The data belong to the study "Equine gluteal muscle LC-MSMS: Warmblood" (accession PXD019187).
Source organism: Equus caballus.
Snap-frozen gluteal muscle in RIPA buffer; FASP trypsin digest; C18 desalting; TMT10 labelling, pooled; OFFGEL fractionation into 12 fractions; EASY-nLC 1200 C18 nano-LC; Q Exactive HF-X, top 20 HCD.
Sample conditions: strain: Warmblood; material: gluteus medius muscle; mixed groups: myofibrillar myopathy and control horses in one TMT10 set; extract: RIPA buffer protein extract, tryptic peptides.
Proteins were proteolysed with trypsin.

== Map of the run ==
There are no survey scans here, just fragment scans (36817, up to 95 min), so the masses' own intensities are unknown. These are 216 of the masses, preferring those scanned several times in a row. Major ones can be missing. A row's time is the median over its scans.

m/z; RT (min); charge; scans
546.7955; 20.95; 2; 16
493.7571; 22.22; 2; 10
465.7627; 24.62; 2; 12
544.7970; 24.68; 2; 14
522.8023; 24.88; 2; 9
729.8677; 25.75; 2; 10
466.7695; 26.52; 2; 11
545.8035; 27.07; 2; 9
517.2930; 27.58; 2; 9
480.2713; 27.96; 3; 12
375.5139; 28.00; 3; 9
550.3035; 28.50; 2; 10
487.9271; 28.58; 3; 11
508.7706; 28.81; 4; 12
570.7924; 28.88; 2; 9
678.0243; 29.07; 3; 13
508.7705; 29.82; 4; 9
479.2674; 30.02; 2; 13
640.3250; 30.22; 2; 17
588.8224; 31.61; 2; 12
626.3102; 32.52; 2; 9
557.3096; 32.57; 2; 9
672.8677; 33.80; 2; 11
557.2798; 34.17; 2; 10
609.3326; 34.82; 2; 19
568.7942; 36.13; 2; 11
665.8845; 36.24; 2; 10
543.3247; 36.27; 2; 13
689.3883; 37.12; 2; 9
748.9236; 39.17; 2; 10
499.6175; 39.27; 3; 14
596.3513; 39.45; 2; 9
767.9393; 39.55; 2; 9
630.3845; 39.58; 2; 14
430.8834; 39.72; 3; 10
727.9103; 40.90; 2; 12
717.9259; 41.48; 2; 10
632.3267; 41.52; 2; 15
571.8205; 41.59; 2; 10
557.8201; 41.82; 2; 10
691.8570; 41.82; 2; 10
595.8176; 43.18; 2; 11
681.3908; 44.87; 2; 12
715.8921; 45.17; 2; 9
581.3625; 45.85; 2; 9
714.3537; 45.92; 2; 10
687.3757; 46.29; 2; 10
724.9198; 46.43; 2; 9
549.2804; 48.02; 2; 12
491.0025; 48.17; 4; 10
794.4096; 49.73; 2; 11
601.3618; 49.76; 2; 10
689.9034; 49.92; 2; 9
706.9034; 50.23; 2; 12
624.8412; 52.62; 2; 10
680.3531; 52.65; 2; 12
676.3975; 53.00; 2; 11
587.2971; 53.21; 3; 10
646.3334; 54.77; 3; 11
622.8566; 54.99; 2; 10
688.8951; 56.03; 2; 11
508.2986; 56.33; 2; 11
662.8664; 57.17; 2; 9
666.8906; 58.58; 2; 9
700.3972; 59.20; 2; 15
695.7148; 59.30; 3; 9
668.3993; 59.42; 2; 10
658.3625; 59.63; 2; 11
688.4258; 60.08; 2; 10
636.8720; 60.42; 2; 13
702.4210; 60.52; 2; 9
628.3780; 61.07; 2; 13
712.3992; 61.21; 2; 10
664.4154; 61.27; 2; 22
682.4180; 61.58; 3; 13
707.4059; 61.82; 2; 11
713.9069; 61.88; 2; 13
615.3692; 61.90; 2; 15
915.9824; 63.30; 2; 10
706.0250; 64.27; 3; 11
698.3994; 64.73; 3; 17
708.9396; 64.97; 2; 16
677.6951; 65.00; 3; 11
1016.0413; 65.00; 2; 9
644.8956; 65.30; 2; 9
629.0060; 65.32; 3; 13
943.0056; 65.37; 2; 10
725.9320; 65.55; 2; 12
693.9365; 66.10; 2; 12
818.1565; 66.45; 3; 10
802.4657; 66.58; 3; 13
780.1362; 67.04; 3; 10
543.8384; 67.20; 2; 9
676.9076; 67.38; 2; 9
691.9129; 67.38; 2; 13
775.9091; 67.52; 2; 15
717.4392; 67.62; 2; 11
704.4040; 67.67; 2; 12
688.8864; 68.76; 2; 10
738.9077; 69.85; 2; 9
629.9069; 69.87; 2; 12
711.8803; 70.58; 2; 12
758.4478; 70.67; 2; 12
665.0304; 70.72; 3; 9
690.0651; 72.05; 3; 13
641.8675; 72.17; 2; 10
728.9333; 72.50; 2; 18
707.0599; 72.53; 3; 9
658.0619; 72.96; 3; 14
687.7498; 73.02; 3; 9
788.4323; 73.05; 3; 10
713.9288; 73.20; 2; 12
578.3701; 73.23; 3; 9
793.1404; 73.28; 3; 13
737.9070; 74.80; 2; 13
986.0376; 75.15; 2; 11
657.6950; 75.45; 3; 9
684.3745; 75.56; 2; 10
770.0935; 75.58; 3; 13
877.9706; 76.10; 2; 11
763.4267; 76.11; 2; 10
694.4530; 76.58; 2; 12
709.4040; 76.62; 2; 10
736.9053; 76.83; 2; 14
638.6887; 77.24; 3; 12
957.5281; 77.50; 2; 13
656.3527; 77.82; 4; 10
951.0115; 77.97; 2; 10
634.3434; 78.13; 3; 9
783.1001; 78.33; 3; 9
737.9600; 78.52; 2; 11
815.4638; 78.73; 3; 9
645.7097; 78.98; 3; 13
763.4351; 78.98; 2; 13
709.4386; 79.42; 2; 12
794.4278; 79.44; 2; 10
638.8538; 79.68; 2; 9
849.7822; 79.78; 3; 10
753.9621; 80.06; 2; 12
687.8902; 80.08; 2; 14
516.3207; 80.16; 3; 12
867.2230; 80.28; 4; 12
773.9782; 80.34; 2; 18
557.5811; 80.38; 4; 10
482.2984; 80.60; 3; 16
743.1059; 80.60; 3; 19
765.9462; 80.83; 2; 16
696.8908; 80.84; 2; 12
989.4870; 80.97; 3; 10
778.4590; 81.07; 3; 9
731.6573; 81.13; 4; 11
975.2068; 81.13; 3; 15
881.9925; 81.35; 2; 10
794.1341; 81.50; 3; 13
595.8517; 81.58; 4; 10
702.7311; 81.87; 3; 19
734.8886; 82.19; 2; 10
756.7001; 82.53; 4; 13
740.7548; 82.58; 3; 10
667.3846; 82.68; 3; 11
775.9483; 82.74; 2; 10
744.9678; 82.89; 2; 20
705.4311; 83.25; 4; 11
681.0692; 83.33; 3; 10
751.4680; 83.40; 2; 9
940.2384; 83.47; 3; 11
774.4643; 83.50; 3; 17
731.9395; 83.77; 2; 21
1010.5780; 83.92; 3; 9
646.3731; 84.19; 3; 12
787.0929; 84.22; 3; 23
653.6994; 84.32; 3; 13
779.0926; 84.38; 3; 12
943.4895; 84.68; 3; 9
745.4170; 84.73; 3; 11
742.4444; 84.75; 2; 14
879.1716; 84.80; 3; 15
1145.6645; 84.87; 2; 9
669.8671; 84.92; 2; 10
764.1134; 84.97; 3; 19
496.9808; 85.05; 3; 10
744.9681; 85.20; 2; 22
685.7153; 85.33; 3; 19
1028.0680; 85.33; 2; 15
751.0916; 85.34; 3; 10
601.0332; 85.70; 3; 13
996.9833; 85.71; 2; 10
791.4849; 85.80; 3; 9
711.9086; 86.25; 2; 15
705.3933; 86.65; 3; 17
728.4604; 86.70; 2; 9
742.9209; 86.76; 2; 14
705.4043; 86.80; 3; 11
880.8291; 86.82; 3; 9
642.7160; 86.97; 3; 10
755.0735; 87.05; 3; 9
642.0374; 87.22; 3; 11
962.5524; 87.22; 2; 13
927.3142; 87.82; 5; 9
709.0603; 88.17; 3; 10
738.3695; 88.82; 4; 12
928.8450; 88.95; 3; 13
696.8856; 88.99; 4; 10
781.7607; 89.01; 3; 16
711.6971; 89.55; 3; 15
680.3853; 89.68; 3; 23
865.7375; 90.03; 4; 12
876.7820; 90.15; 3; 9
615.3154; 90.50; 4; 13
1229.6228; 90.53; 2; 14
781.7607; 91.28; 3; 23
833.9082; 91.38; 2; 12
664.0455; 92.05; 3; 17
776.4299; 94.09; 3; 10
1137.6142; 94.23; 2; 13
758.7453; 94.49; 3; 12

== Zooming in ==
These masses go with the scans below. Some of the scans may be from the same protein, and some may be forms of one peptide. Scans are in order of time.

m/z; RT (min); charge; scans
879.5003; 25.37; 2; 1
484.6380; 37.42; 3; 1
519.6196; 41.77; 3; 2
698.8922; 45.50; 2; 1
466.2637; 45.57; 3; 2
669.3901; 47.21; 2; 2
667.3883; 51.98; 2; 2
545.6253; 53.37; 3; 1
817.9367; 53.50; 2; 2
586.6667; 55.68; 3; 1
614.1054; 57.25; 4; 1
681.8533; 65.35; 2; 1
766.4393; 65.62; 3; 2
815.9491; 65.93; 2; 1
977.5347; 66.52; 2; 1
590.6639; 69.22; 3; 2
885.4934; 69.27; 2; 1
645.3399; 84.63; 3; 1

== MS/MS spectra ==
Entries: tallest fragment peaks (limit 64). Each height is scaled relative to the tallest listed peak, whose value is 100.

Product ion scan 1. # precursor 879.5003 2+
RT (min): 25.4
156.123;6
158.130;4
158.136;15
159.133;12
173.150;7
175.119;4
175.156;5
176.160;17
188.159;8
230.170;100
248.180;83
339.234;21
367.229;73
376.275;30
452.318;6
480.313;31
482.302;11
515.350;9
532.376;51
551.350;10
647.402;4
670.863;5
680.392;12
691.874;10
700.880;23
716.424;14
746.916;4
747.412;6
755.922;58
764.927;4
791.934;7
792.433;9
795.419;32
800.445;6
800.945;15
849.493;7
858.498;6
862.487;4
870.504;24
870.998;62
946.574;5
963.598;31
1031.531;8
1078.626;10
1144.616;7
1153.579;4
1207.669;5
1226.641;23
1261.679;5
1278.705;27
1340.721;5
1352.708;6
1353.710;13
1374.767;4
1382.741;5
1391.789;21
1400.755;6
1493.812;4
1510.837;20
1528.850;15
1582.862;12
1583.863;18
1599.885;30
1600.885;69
Proposed peptides:
1. (+229.16)-HLLELQMSSNK(+229.16) [high, 90%]
Protein: Ribonuclease inhibitor (RNH1, A0A3Q2GW51)
Peak assignments:
376.28,y1 +K(+229.16)
795.42,y5
1278.71,y9
1391.79,y10 +L
367.23,b1 +(+229.16)-H
480.31,b2 +L
963.60,b6
482.30,b6++
1382.74,b10
691.87,b10++
1261.68,y9-NH3
1374.77,y10-NH3
946.57,b6-NH3
339.23,a1
452.32,a2
870.50,precursor-H2O++
871.00,precursor-NH3++
230.17,cleaved tag

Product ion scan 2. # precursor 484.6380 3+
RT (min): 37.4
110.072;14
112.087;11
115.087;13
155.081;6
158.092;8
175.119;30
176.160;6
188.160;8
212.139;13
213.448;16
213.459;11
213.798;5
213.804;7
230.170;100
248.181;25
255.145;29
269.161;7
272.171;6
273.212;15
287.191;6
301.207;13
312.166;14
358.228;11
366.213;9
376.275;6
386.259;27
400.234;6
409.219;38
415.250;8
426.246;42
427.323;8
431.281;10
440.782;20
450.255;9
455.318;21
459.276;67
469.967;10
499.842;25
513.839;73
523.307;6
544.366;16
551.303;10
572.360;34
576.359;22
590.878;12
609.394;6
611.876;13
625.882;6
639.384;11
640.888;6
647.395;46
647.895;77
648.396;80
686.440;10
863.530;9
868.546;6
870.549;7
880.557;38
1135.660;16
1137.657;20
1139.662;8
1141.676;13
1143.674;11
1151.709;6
Proposed peptides:
1. (+229.16)-AGTIPK(+229.16)PGPR [very high, 99%]
Protein: NADH dehydrogenase [ubiquinone] flavoprotein 2, mitochondrial (NDUFV2, A0A9L0RXB1)
Peak assignments:
175.12,y1 +R
272.17,y2 +P
426.25,y4 +PG
880.56,y6 +PK(+229.16)
440.78,y6++
1151.71,y9 +GTI
576.36,y9++
301.21,b1 +(+229.16)-A
358.23,b2 +G
459.28,b3 +T
572.36,b4 +I
513.84,b6++ +PK(+229.16)
590.88,b8++ +PG
158.09,y1-NH3
255.15,y2-NH3
312.17,y3-NH3
409.22,y4-NH3
863.53,y6-NH3
273.21,a1
431.28,a3
544.37,a4
155.08,internal PG
427.32,internal PK(+229.16)-CO
455.32,internal PK(+229.16)
609.39,internal PK(+229.16)PG
112.09,Imm-R-NH3
230.17,cleaved tag

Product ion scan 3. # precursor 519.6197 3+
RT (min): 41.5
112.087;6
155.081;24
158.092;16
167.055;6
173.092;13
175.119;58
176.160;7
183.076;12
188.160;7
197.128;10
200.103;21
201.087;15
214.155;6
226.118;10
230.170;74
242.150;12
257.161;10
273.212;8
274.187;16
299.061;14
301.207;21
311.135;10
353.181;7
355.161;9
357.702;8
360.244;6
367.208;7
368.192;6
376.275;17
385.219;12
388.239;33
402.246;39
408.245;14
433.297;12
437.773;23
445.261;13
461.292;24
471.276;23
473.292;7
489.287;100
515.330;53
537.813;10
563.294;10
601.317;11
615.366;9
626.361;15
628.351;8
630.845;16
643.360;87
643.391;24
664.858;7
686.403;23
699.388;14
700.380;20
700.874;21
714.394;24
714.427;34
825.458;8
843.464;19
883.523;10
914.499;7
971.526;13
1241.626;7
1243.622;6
Proposed peptides:
1. (+229.16)-ASTPGAEAQIQVR [very high, 99%]
Protein: Anion exchange protein (SLC4A1, Q2Z1P9)
Peak assignments:
175.12,y1 +R
274.19,y2 +V
402.25,y3 +Q
515.33,y4 +I
643.39,y5 +Q
714.43,y6 +A
971.53,y9 +GAE
301.21,b1 +(+229.16)-A
388.24,b2 +S
489.29,b3 +T
643.36,b5 +PG
714.39,b6 +A
158.09,y1-NH3
257.16,y2-NH3
385.22,y3-NH3
626.36,y5-NH3
471.28,b3-H2O
273.21,a1
360.24,a2
461.29,a3
615.37,a5
686.40,a6
155.08,internal PG
173.09,internal AE-CO
183.08,internal AE-H2O
200.10,internal AQ
201.09,internal AE
214.16,internal QI-CO
226.12,internal PGA
242.15,internal QI
355.16,internal PGAE
112.09,Imm-R-NH3
230.17,cleaved tag

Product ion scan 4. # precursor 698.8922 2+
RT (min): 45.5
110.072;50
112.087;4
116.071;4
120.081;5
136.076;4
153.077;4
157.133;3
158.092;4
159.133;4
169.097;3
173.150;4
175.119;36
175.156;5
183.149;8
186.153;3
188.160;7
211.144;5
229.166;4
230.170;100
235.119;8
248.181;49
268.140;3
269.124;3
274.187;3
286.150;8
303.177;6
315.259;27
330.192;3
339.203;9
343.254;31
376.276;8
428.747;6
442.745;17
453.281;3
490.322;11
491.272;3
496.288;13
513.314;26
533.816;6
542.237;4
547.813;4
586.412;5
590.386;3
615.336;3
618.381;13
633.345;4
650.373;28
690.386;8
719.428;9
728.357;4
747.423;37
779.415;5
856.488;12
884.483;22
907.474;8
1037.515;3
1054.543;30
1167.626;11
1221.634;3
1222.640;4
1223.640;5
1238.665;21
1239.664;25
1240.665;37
Proposed peptides:
1. (+229.16)-IFQEHPLQR [very high, 99%]
Protein: Anion exchange protein (SLC4A1, Q2Z1P9)
Peak assignments:
175.12,y1 +R
303.18,y2 +Q
513.31,y4 +PL
650.37,y5 +H
779.42,y6 +E
907.47,y7 +Q
1054.54,y8 +F
343.25,b1 +(+229.16)-I
490.32,b2 +F
618.38,b3 +Q
747.42,b4 +E
884.48,b5 +H
442.75,b5++
491.27,b6++ +P
547.81,b7++ +L
158.09,y1-NH3
286.15,y2-NH3
496.29,y4-NH3
633.35,y5-NH3
1037.52,y8-NH3
315.26,a1
590.39,a3
719.43,a4
856.49,a5
690.39,precursor-NH3++
183.15,internal PL-CO
211.14,internal PL
235.12,internal HP
339.20,internal PLQ
542.24,internal FQEH
110.07,Imm-H
112.09,Imm-R-NH3
120.08,Imm-F
230.17,cleaved tag

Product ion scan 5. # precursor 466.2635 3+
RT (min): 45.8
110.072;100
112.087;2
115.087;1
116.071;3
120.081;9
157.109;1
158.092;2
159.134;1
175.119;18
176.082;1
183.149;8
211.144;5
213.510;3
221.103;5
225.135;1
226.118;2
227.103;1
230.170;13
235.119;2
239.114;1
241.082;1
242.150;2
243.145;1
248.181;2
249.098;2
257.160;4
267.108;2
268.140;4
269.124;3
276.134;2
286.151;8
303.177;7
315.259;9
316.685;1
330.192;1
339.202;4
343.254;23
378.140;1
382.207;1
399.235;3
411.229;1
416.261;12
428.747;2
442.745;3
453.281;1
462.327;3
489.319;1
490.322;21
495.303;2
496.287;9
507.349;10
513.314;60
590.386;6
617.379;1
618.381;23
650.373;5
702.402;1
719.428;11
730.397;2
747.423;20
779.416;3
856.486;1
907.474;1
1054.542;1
The same neutral mass as scan 4, in a different charge state and at about the same time. The peaks in common include that scan's b5++, y1, y2, y4, y5, y6, y7 and y8.
Proposed peptides:
1. (+229.16)-IFQEHPLQR [very high, 99%]
Protein: Anion exchange protein (SLC4A1, Q2Z1P9)
Peak assignments:
175.12,y1 +R
303.18,y2 +Q
416.26,y3 +L
513.31,y4 +P
257.16,y4++
650.37,y5 +H
779.42,y6 +E
907.47,y7 +Q
1054.54,y8 +F
343.25,b1 +(+229.16)-I
490.32,b2 +F
618.38,b3 +Q
747.42,b4 +E
442.75,b5++ +H
157.11,y1-H2O
158.09,y1-NH3
286.15,y2-NH3
399.24,y3-NH3
495.30,y4-H2O
496.29,y4-NH3
730.40,b4-NH3
315.26,a1
462.33,a2
590.39,a3
719.43,a4
183.15,internal PL-CO
211.14,internal PL
235.12,internal HP
239.11,internal EH-CO
242.15,internal LQ
249.10,internal EH-H2O
267.11,internal EH
276.13,internal FQ
339.20,internal PLQ
110.07,Imm-H
112.09,Imm-R-NH3
120.08,Imm-F
230.17,cleaved tag

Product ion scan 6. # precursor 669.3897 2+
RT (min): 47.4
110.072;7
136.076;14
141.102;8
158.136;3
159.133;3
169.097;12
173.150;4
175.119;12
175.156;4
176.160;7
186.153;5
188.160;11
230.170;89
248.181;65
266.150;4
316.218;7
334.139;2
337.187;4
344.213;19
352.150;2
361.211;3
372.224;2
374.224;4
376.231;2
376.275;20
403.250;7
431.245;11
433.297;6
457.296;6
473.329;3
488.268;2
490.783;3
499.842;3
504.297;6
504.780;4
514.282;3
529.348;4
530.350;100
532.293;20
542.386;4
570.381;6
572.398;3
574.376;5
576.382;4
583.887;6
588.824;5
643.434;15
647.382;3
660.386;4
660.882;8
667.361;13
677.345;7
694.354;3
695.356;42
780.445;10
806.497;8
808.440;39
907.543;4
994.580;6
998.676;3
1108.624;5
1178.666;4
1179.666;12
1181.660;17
Proposed peptides:
1. (+229.16)-NSTYLPGK(+229.16) [very high, 99%]
Protein: Anion exchange protein (SLC4A1, Q2Z1P9)
Peak assignments:
376.28,y1 +K(+229.16)
433.30,y2 +G
530.35,y3 +P
643.43,y4 +L
806.50,y5 +Y
907.54,y6 +T
994.58,y7 +S
344.21,b1 +(+229.16)-N
431.25,b2 +S
532.29,b3 +T
695.36,b4 +Y
808.44,b5 +L
514.28,b3-H2O
677.35,b4-H2O
316.22,a1
403.25,a2
504.30,a3
667.36,a4
780.45,a5
660.39,precursor-H2O++
660.88,precursor-NH3++
334.14,internal STY-H2O
352.15,internal STY
136.08,Imm-Y
230.17,cleaved tag

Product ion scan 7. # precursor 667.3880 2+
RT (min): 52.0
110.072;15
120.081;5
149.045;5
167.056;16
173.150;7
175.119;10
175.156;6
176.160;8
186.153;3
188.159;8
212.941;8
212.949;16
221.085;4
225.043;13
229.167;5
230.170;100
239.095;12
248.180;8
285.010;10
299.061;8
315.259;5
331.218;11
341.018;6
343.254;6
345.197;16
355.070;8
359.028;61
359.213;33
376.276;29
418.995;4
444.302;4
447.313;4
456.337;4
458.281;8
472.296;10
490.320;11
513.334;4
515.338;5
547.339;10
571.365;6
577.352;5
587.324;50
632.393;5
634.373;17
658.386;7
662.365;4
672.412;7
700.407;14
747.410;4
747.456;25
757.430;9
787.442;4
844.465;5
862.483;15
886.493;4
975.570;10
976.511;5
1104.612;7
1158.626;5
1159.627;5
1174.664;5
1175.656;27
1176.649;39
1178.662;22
Proposed peptides:
1. (+229.16)-ELDLGSNK(+229.16) [very high, 99%]
Protein: Ribonuclease inhibitor (RNH1, A0A3Q2GW51)
Peak assignments:
376.28,y1 +K(+229.16)
490.32,y2 +N
577.35,y3 +S
634.37,y4 +G
747.46,y5 +L
862.48,y6 +D
975.57,y7 +L
359.21,b1 +(+229.16)-E
472.30,b2 +L
587.32,b3 +D
700.41,b4 +L
757.43,b5 +G
844.47,b6 +S
331.22,a1
444.30,a2
672.41,a4
658.39,precursor-H2O++
230.17,cleaved tag

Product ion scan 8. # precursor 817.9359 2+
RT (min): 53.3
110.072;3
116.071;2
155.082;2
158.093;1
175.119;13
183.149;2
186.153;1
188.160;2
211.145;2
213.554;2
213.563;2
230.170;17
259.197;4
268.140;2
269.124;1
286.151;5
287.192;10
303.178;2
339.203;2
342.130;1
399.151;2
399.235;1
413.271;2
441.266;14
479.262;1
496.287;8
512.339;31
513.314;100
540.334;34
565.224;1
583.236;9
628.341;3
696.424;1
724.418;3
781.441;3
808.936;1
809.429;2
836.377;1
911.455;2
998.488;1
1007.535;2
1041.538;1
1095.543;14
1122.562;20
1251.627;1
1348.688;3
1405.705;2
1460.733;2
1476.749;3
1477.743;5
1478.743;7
Proposed peptides:
1. (+229.16)-GPGVPSGPEDPLQR [very high, 99%]
Protein: Anion exchange protein (SLC4A1, Q2Z1P9)
Peak assignments:
175.12,y1 +R
303.18,y2 +Q
513.31,y4 +PL
628.34,y5 +D
911.46,y8 +GPE
998.49,y9 +S
1095.54,y10 +P
1251.63,y12 +GV
1348.69,y13 +P
287.19,b1 +(+229.16)-G
441.27,b3 +PG
540.33,b4 +V
724.42,b6 +PS
781.44,b7 +G
1007.54,b9 +PE
1122.56,b10 +D
158.09,y1-NH3
286.15,y2-NH3
399.24,y3-NH3
496.29,y4-NH3
259.20,a1
413.27,a3
512.34,a4
696.42,a6
808.94,precursor-H2O++
809.43,precursor-NH3++
155.08,internal PG
183.15,internal PL-CO
211.15,internal PL
339.20,internal PLQ
342.13,internal PED
399.15,internal GPED
583.24,internal PSGPED
230.17,cleaved tag

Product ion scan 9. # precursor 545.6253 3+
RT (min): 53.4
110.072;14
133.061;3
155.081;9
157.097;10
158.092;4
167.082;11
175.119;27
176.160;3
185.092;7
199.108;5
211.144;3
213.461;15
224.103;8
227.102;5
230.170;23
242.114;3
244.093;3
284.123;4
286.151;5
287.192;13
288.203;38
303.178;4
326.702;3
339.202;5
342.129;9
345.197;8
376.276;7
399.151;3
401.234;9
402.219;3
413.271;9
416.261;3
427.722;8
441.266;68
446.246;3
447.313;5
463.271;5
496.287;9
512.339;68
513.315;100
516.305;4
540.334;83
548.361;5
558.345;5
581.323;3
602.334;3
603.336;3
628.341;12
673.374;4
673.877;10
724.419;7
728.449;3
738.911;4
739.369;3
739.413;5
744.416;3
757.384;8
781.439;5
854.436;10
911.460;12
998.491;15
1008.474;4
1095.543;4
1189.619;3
The same neutral mass as scan 8, in a different charge state and at about the same time. Shared peaks include that scan's b7, y1, y2, y4, y5, y8, y9 and y10.
Proposed peptides:
1. (+229.16)-GPGVPSGPEDPLQR [very high, 99%]
Protein: Anion exchange protein (SLC4A1, Q2Z1P9)
Peak assignments:
175.12,y1 +R
303.18,y2 +Q
416.26,y3 +L
513.32,y4 +P
628.34,y5 +D
757.38,y6 +E
854.44,y7 +P
427.72,y7++
911.46,y8 +G
998.49,y9 +S
1095.54,y10 +P
287.19,b1 +(+229.16)-G
441.27,b3 +PG
540.33,b4 +V
724.42,b6 +PS
781.44,b7 +G
158.09,y1-NH3
286.15,y2-NH3
496.29,y4-NH3
739.37,y6-H2O
413.27,a3
512.34,a4
155.08,internal PG
157.10,internal GV
167.08,internal PS-H2O
185.09,internal PS
199.11,internal PE-CO
211.14,internal PL
224.10,internal PSG-H2O
227.10,internal PE
242.11,internal PSG
284.12,internal GPE
339.20,internal PLQ
342.13,internal PED
399.15,internal GPED
230.17,cleaved tag

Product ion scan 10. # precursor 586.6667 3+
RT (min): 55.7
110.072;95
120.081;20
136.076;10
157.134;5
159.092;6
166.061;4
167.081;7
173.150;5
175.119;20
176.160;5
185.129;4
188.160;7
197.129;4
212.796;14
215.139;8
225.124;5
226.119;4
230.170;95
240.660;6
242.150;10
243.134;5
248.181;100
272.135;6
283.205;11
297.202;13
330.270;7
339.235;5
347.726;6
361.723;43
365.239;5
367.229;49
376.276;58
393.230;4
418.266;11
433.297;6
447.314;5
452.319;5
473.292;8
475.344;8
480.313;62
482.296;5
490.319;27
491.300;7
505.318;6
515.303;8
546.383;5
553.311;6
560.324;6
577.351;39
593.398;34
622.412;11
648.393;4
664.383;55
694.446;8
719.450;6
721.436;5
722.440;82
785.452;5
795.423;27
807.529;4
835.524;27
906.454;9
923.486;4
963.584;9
The same neutral mass as scan 1, in a different charge state, but 30 min later. The peaks in common include that scan's b1, b2, b6, b6++, y1 and y5.
Proposed peptides:
1. (+229.16)-HLLELQMSSNK(+229.16) [very high, 99%]
Protein: Ribonuclease inhibitor (RNH1, A0A3Q2GW51)
Peak assignments:
376.28,y1 +K(+229.16)
490.32,y2 +N
577.35,y3 +S
664.38,y4 +S
795.42,y5 +M
923.49,y6 +Q
367.23,b1 +(+229.16)-H
480.31,b2 +L
240.66,b2++
593.40,b3 +L
297.20,b3++
722.44,b4 +E
361.72,b4++
835.52,b5 +L
418.27,b5++
963.58,b6 +Q
482.30,b6++
473.29,y2-NH3
560.32,y3-NH3
906.45,y6-NH3
339.24,a1
452.32,a2
694.45,a4
807.53,a5
215.14,internal LE-CO
225.12,internal LE-H2O
242.15,internal LQ
243.13,internal LE
110.07,Imm-H
230.17,cleaved tag

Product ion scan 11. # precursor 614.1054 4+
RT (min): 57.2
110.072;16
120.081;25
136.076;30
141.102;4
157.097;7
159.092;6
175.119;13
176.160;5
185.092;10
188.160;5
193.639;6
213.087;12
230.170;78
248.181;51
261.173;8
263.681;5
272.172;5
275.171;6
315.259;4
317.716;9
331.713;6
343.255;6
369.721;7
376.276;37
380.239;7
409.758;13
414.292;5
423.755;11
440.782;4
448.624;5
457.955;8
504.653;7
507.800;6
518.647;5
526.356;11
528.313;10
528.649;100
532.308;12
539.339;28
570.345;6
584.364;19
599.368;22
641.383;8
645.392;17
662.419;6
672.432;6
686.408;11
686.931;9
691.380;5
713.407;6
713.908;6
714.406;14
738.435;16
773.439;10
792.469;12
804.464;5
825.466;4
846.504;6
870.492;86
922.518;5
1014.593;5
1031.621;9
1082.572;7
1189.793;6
Proposed peptides:
1. (+229.16)-RYLPSPAK(+229.16)PDPSFYK(+229.16) [very high, 99%]
Protein: Anion exchange protein (SLC4A1, Q2Z1P9)
Peak assignments:
376.28,y1 +K(+229.16)
539.34,y2 +Y
686.41,y3 +F
773.44,y4 +S
870.49,y5 +P
1082.57,y7 +PD
804.46,y10++ +PAK(+229.16)
193.64,b1++ +(+229.16)-R
275.17,b2++ +Y
662.42,b3 +L
331.71,b3++
380.24,b4++ +P
846.50,b5 +S
423.76,b5++
1014.59,b7 +PA
507.80,b7++
457.96,b8+++ +K(+229.16)
792.47,b10++ +PD
528.65,b10+++
532.31,b2-NH3
645.39,b3-NH3
157.10,internal PS-CO
185.09,internal PS
213.09,internal PD
526.36,internal PAK(+229.16)
570.35,internal K(+229.16)PD
641.38,internal AK(+229.16)PD
738.44,internal PAK(+229.16)PD
120.08,Imm-F
136.08,Imm-Y
230.17,cleaved tag

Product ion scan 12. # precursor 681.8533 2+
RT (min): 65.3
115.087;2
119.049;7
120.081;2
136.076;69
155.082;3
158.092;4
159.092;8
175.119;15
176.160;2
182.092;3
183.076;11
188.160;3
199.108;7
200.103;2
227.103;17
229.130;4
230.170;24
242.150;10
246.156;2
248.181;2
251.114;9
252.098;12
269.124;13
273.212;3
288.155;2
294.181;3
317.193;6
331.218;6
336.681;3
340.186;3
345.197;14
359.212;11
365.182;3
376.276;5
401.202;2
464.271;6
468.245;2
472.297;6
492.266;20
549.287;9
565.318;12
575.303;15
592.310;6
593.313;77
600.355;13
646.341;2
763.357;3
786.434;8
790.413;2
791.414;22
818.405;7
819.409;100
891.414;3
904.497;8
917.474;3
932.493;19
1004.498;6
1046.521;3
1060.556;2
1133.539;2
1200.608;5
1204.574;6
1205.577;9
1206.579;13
Proposed peptides:
1. (+229.16)-ELQWMEAAR [high, 90%]
Protein: Anion exchange protein (SLC4A1, Q2Z1P9)
Peak assignments:
175.12,y1 +R
246.16,y2 +A
317.19,y3 +A
763.36,y6 +WME
891.41,y7 +Q
1004.50,y8 +L
359.21,b1 +(+229.16)-E
472.30,b2 +L
600.36,b3 +Q
786.43,b4 +W
917.47,b5 +M
1046.52,b6 +E
158.09,y1-NH3
229.13,y2-NH3
331.22,a1
159.09,Imm-W
230.17,cleaved tag

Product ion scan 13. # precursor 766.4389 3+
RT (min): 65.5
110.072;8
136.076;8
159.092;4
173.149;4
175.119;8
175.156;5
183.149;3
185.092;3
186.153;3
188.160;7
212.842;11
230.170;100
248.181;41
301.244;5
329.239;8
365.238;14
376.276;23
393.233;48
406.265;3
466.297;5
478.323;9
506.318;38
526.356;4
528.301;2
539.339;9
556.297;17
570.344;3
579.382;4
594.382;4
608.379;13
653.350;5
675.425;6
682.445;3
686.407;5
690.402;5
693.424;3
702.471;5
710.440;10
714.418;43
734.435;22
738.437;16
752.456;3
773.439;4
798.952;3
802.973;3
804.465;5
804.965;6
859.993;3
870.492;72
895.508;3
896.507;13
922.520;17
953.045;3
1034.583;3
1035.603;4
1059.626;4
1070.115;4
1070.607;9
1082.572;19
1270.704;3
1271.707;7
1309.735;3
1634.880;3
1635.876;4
Relative to scan 11, this peptide measures about 156.10 Da lighter. Shared peaks include that scan's y1, y2, y3, y4, y5, y7 and y10++. Shifted by that mass, divided by the ion's charge: that scan's b3 to 506.32 (b2 here), b5 to 690.40 (b4 here), b10++ to 714.42 (b9++ here).
Proposed peptides:
1. (+229.16)-YLPSPAK(+229.16)PDPSFYK(+229.16) [very high, 99%]
Protein: Anion exchange protein (SLC4A1, Q2Z1P9)
Peak assignments:
376.28,y1 +K(+229.16)
539.34,y2 +Y
686.41,y3 +F
773.44,y4 +S
870.49,y5 +P
1082.57,y7 +PD
804.47,y10++ +PAK(+229.16)
896.51,y12++ +PS
953.05,y13++ +L
393.23,b1 +(+229.16)-Y
506.32,b2 +L
690.40,b4 +PS
608.38,b7++ +PAK(+229.16)
714.42,b9++ +PD
365.24,a1
478.32,a2
185.09,internal PS
526.36,internal PAK(+229.16)
570.34,internal K(+229.16)PD
710.44,internal PSPAK(+229.16)
738.44,internal PAK(+229.16)PD
136.08,Imm-Y
230.17,cleaved tag
804.97,y10++ iso1

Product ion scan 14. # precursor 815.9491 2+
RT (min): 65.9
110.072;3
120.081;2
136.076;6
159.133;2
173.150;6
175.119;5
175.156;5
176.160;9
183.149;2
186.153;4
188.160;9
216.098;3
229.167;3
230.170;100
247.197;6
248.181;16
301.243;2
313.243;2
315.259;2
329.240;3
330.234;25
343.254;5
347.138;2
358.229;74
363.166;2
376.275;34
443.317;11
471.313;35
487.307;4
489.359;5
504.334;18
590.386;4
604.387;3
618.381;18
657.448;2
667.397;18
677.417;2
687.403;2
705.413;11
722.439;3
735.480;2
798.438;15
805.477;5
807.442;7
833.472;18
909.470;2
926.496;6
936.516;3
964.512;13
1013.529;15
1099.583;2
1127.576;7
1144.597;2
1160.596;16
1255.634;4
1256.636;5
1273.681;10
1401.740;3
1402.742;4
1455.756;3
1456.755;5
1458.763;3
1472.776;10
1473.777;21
Proposed peptides:
1. (+229.16)-QIFSQMYQK(+229.16) [very high, 99%]
Protein: Annexin (ANXA7, A0A5F5PP70)
Peak assignments:
376.28,y1 +K(+229.16)
504.33,y2 +Q
667.40,y3 +Y
798.44,y4 +M
926.50,y5 +Q
1013.53,y6 +S
1160.60,y7 +F
1273.68,y8 +I
358.23,b1 +(+229.16)-Q
471.31,b2 +I
618.38,b3 +F
705.41,b4 +S
833.47,b5 +Q
964.51,b6 +M
1127.58,b7 +Y
1255.63,b8 +Q
487.31,y2-NH3
909.47,y5-NH3
687.40,b4-H2O
330.23,a1
443.32,a2
590.39,a3
677.42,a4
805.48,a5
936.52,a6
1099.58,a7
807.44,precursor-NH3++
216.10,internal SQ
347.14,internal SQM
363.17,internal FSQ
120.08,Imm-F
136.08,Imm-Y
230.17,cleaved tag
1256.64,b8 iso1

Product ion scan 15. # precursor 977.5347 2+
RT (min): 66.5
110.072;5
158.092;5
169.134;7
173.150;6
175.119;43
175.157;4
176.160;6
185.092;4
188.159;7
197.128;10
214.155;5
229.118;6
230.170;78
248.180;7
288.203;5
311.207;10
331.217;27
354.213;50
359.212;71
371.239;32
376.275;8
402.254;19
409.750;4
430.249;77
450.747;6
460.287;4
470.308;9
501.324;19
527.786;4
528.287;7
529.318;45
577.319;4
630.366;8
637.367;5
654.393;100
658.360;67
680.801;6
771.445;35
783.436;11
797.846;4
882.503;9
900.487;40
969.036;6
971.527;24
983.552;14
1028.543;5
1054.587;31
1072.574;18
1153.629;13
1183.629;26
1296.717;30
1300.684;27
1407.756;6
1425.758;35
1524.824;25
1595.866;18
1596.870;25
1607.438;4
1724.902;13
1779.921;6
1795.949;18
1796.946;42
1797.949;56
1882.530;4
Proposed peptides:
1. (+229.16)-EAVELEATVEPSVPVR [very high, 99%]
Protein: Anion exchange protein (SLC4A1, Q2Z1P9)
Peak assignments:
175.12,y1 +R
371.24,y3 +PV
470.31,y4 +V
654.39,y6 +PS
783.44,y7 +E
882.50,y8 +V
983.55,y9 +T
1054.59,y10 +A
1183.63,y11 +E
1296.72,y12 +L
1425.76,y13 +E
1524.82,y14 +V
1595.87,y15 +A
359.21,b1 +(+229.16)-E
430.25,b2 +A
529.32,b3 +V
658.36,b4 +E
771.45,b5 +L
900.49,b6 +E
971.53,b7 +A
1072.57,b8 +T
1300.68,b10 +VE
158.09,y1-NH3
354.21,y3-NH3
637.37,y6-NH3
1407.76,y13-H2O
1153.63,b9-H2O
331.22,a1
402.25,a2
501.32,a3
630.37,a4
169.13,internal VP-CO
185.09,internal PS
197.13,internal VP
229.12,internal VE
230.17,cleaved tag
1596.87,y15 iso1

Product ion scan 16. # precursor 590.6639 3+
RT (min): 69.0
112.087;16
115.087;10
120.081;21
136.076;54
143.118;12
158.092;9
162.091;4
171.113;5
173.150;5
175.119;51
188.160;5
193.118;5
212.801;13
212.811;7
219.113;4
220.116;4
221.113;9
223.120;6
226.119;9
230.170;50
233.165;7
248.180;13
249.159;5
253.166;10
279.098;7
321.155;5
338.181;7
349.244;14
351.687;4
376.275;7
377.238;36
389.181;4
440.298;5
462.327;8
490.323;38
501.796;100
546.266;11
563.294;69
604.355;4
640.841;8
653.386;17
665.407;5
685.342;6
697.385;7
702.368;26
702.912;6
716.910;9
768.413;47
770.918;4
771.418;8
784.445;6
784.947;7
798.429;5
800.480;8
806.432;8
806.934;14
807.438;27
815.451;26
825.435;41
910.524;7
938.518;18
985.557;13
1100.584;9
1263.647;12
Proposed peptides:
1. (+229.16)-FIYDGLIRPQYR [very high, 99%]
Protein: Anion exchange protein (SLC4A1, Q2Z1P9)
Peak assignments:
175.12,y1 +R
338.18,y2 +Y
563.29,y4 +PQ
501.80,y8++
640.84,y10++ +YD
697.39,y11++ +I
377.24,b1 +(+229.16)-F
490.32,b2 +I
653.39,b3 +Y
768.41,b4 +D
825.44,b5 +G
938.52,b6 +L
604.36,b8++ +IR
716.91,b10++ +PQ
158.09,y1-NH3
321.16,y2-NH3
546.27,y4-NH3
702.37,y5-NH3
351.69,y5-NH3++
815.45,y6-NH3
985.56,y8-NH3
1100.58,y9-NH3
1263.65,y10-NH3
349.24,a1
462.33,a2
910.52,a6
143.12,internal GL-CO
171.11,internal GL
226.12,internal PQ
279.10,internal YD
389.18,internal PQY
440.30,internal GLIR
112.09,Imm-R-NH3
120.08,Imm-F
136.08,Imm-Y
230.17,cleaved tag

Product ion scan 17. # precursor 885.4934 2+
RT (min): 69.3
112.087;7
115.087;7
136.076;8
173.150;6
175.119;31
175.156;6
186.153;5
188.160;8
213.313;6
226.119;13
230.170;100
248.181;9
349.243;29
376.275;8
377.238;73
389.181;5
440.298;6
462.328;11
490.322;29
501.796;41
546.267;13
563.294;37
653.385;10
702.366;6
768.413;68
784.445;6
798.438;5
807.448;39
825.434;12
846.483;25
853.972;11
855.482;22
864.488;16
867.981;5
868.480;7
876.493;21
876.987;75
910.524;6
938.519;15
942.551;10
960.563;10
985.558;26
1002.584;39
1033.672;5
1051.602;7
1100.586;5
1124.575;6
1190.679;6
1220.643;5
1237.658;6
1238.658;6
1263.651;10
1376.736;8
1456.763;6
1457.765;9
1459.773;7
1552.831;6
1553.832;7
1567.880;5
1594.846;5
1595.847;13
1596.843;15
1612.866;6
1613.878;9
Same neutral mass as scan 16, in a different charge state and at about the same time. Shared peaks include scan 16's b2, b3, b4, b5, b6, y1, y4 and y8++.
Proposed peptides:
1. (+229.16)-FIYDGLIRPQYR [very high, 99%]
Protein: Anion exchange protein (SLC4A1, Q2Z1P9)
Peak assignments:
175.12,y1 +R
563.29,y4 +PQY
1002.58,y8
501.80,y8++
377.24,b1 +(+229.16)-F
490.32,b2 +I
653.39,b3 +Y
768.41,b4 +D
825.43,b5 +G
938.52,b6 +L
1051.60,b7 +I
798.44,b11++
546.27,y4-NH3
702.37,y5-NH3
985.56,y8-NH3
1100.59,y9-NH3
1263.65,y10-NH3
1376.74,y11-NH3
1190.68,b8-NH3
349.24,a1
462.33,a2
910.52,a6
876.49,precursor-H2O++
876.99,precursor-NH3++
226.12,internal PQ
389.18,internal PQY
440.30,internal GLIR
112.09,Imm-R-NH3
136.08,Imm-Y
230.17,cleaved tag

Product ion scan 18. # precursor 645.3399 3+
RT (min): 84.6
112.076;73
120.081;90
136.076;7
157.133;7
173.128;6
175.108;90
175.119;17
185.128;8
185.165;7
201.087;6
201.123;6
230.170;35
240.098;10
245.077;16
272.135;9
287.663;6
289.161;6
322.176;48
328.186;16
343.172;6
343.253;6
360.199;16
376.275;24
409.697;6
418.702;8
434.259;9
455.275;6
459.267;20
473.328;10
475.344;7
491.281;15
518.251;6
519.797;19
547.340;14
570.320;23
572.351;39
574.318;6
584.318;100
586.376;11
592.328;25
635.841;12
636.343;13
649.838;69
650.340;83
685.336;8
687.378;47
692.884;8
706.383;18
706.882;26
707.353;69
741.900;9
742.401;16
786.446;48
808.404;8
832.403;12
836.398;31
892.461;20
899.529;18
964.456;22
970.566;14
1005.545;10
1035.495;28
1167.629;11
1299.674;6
Proposed peptides:
1. (+229.16)-GFGTDEQAIVDIVANR [very high, 99%]
Protein: Annexin (ANXA7, A0A5F5PP70)
Peak assignments:
175.12,y1 +R
289.16,y2 +N
360.20,y3 +A
459.27,y4 +V
572.35,y5 +I
687.38,y6 +D
786.45,y7 +V
899.53,y8 +I
970.57,y9 +A
434.26,b2 +(+229.16)-GF
491.28,b3 +G
592.33,b4 +T
707.35,b5 +D
836.40,b6 +E
964.46,b7 +Q
1035.50,b8 +A
272.14,y2-NH3
343.17,y3-NH3
574.32,b4-H2O
808.40,a6
328.19,internal IVD
120.08,Imm-F
230.17,cleaved tag

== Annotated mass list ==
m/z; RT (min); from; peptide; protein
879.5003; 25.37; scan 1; (+229.16)-HLLELQMSSNK(+229.16); RNH1
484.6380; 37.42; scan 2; (+229.16)-AGTIPK(+229.16)PGPR; NDUFV2
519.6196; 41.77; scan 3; (+229.16)-ASTPGAEAQIQVR; SLC4A1
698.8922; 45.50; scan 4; (+229.16)-IFQEHPLQR; SLC4A1
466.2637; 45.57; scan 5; (+229.16)-IFQEHPLQR; SLC4A1
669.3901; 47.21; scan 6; (+229.16)-NSTYLPGK(+229.16); SLC4A1
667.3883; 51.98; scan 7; (+229.16)-ELDLGSNK(+229.16); RNH1
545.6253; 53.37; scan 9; (+229.16)-GPGVPSGPEDPLQR; SLC4A1
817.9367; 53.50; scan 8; (+229.16)-GPGVPSGPEDPLQR; SLC4A1
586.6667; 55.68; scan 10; (+229.16)-HLLELQMSSNK(+229.16); RNH1
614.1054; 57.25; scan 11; (+229.16)-RYLPSPAK(+229.16)PDPSFYK(+229.16); SLC4A1
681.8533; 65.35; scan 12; (+229.16)-ELQWMEAAR; SLC4A1
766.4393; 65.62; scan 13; (+229.16)-YLPSPAK(+229.16)PDPSFYK(+229.16); SLC4A1
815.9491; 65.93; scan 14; (+229.16)-QIFSQMYQK(+229.16); ANXA7
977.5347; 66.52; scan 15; (+229.16)-EAVELEATVEPSVPVR; SLC4A1
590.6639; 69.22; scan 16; (+229.16)-FIYDGLIRPQYR; SLC4A1
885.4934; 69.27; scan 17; (+229.16)-FIYDGLIRPQYR; SLC4A1
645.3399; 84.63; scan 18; (+229.16)-GFGTDEQAIVDIVANR; ANXA7

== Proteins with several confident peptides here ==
- Scans 1, 7 and 10: 2 peptides of Ribonuclease inhibitor (RNH1, A0A3Q2GW51). These scans cover residues 453-460 and 564-574 of its 683 residues.
- Scans 3, 4, 5, 6, 8, 9, 11, 12, 13, 15, 16 and 17: 9 peptides of Anion exchange protein (SLC4A1, Q2Z1P9). These scans cover residues 88-96, 155-166, 265-280, 363-377, 384-397, 566-574, 616-623 and 767-779 of its 934 residues.
- Scans 14 and 18: 2 peptides of Annexin (ANXA7, A0A5F5PP70). These scans cover residues 200-215 and 456-464 of its 488 residues.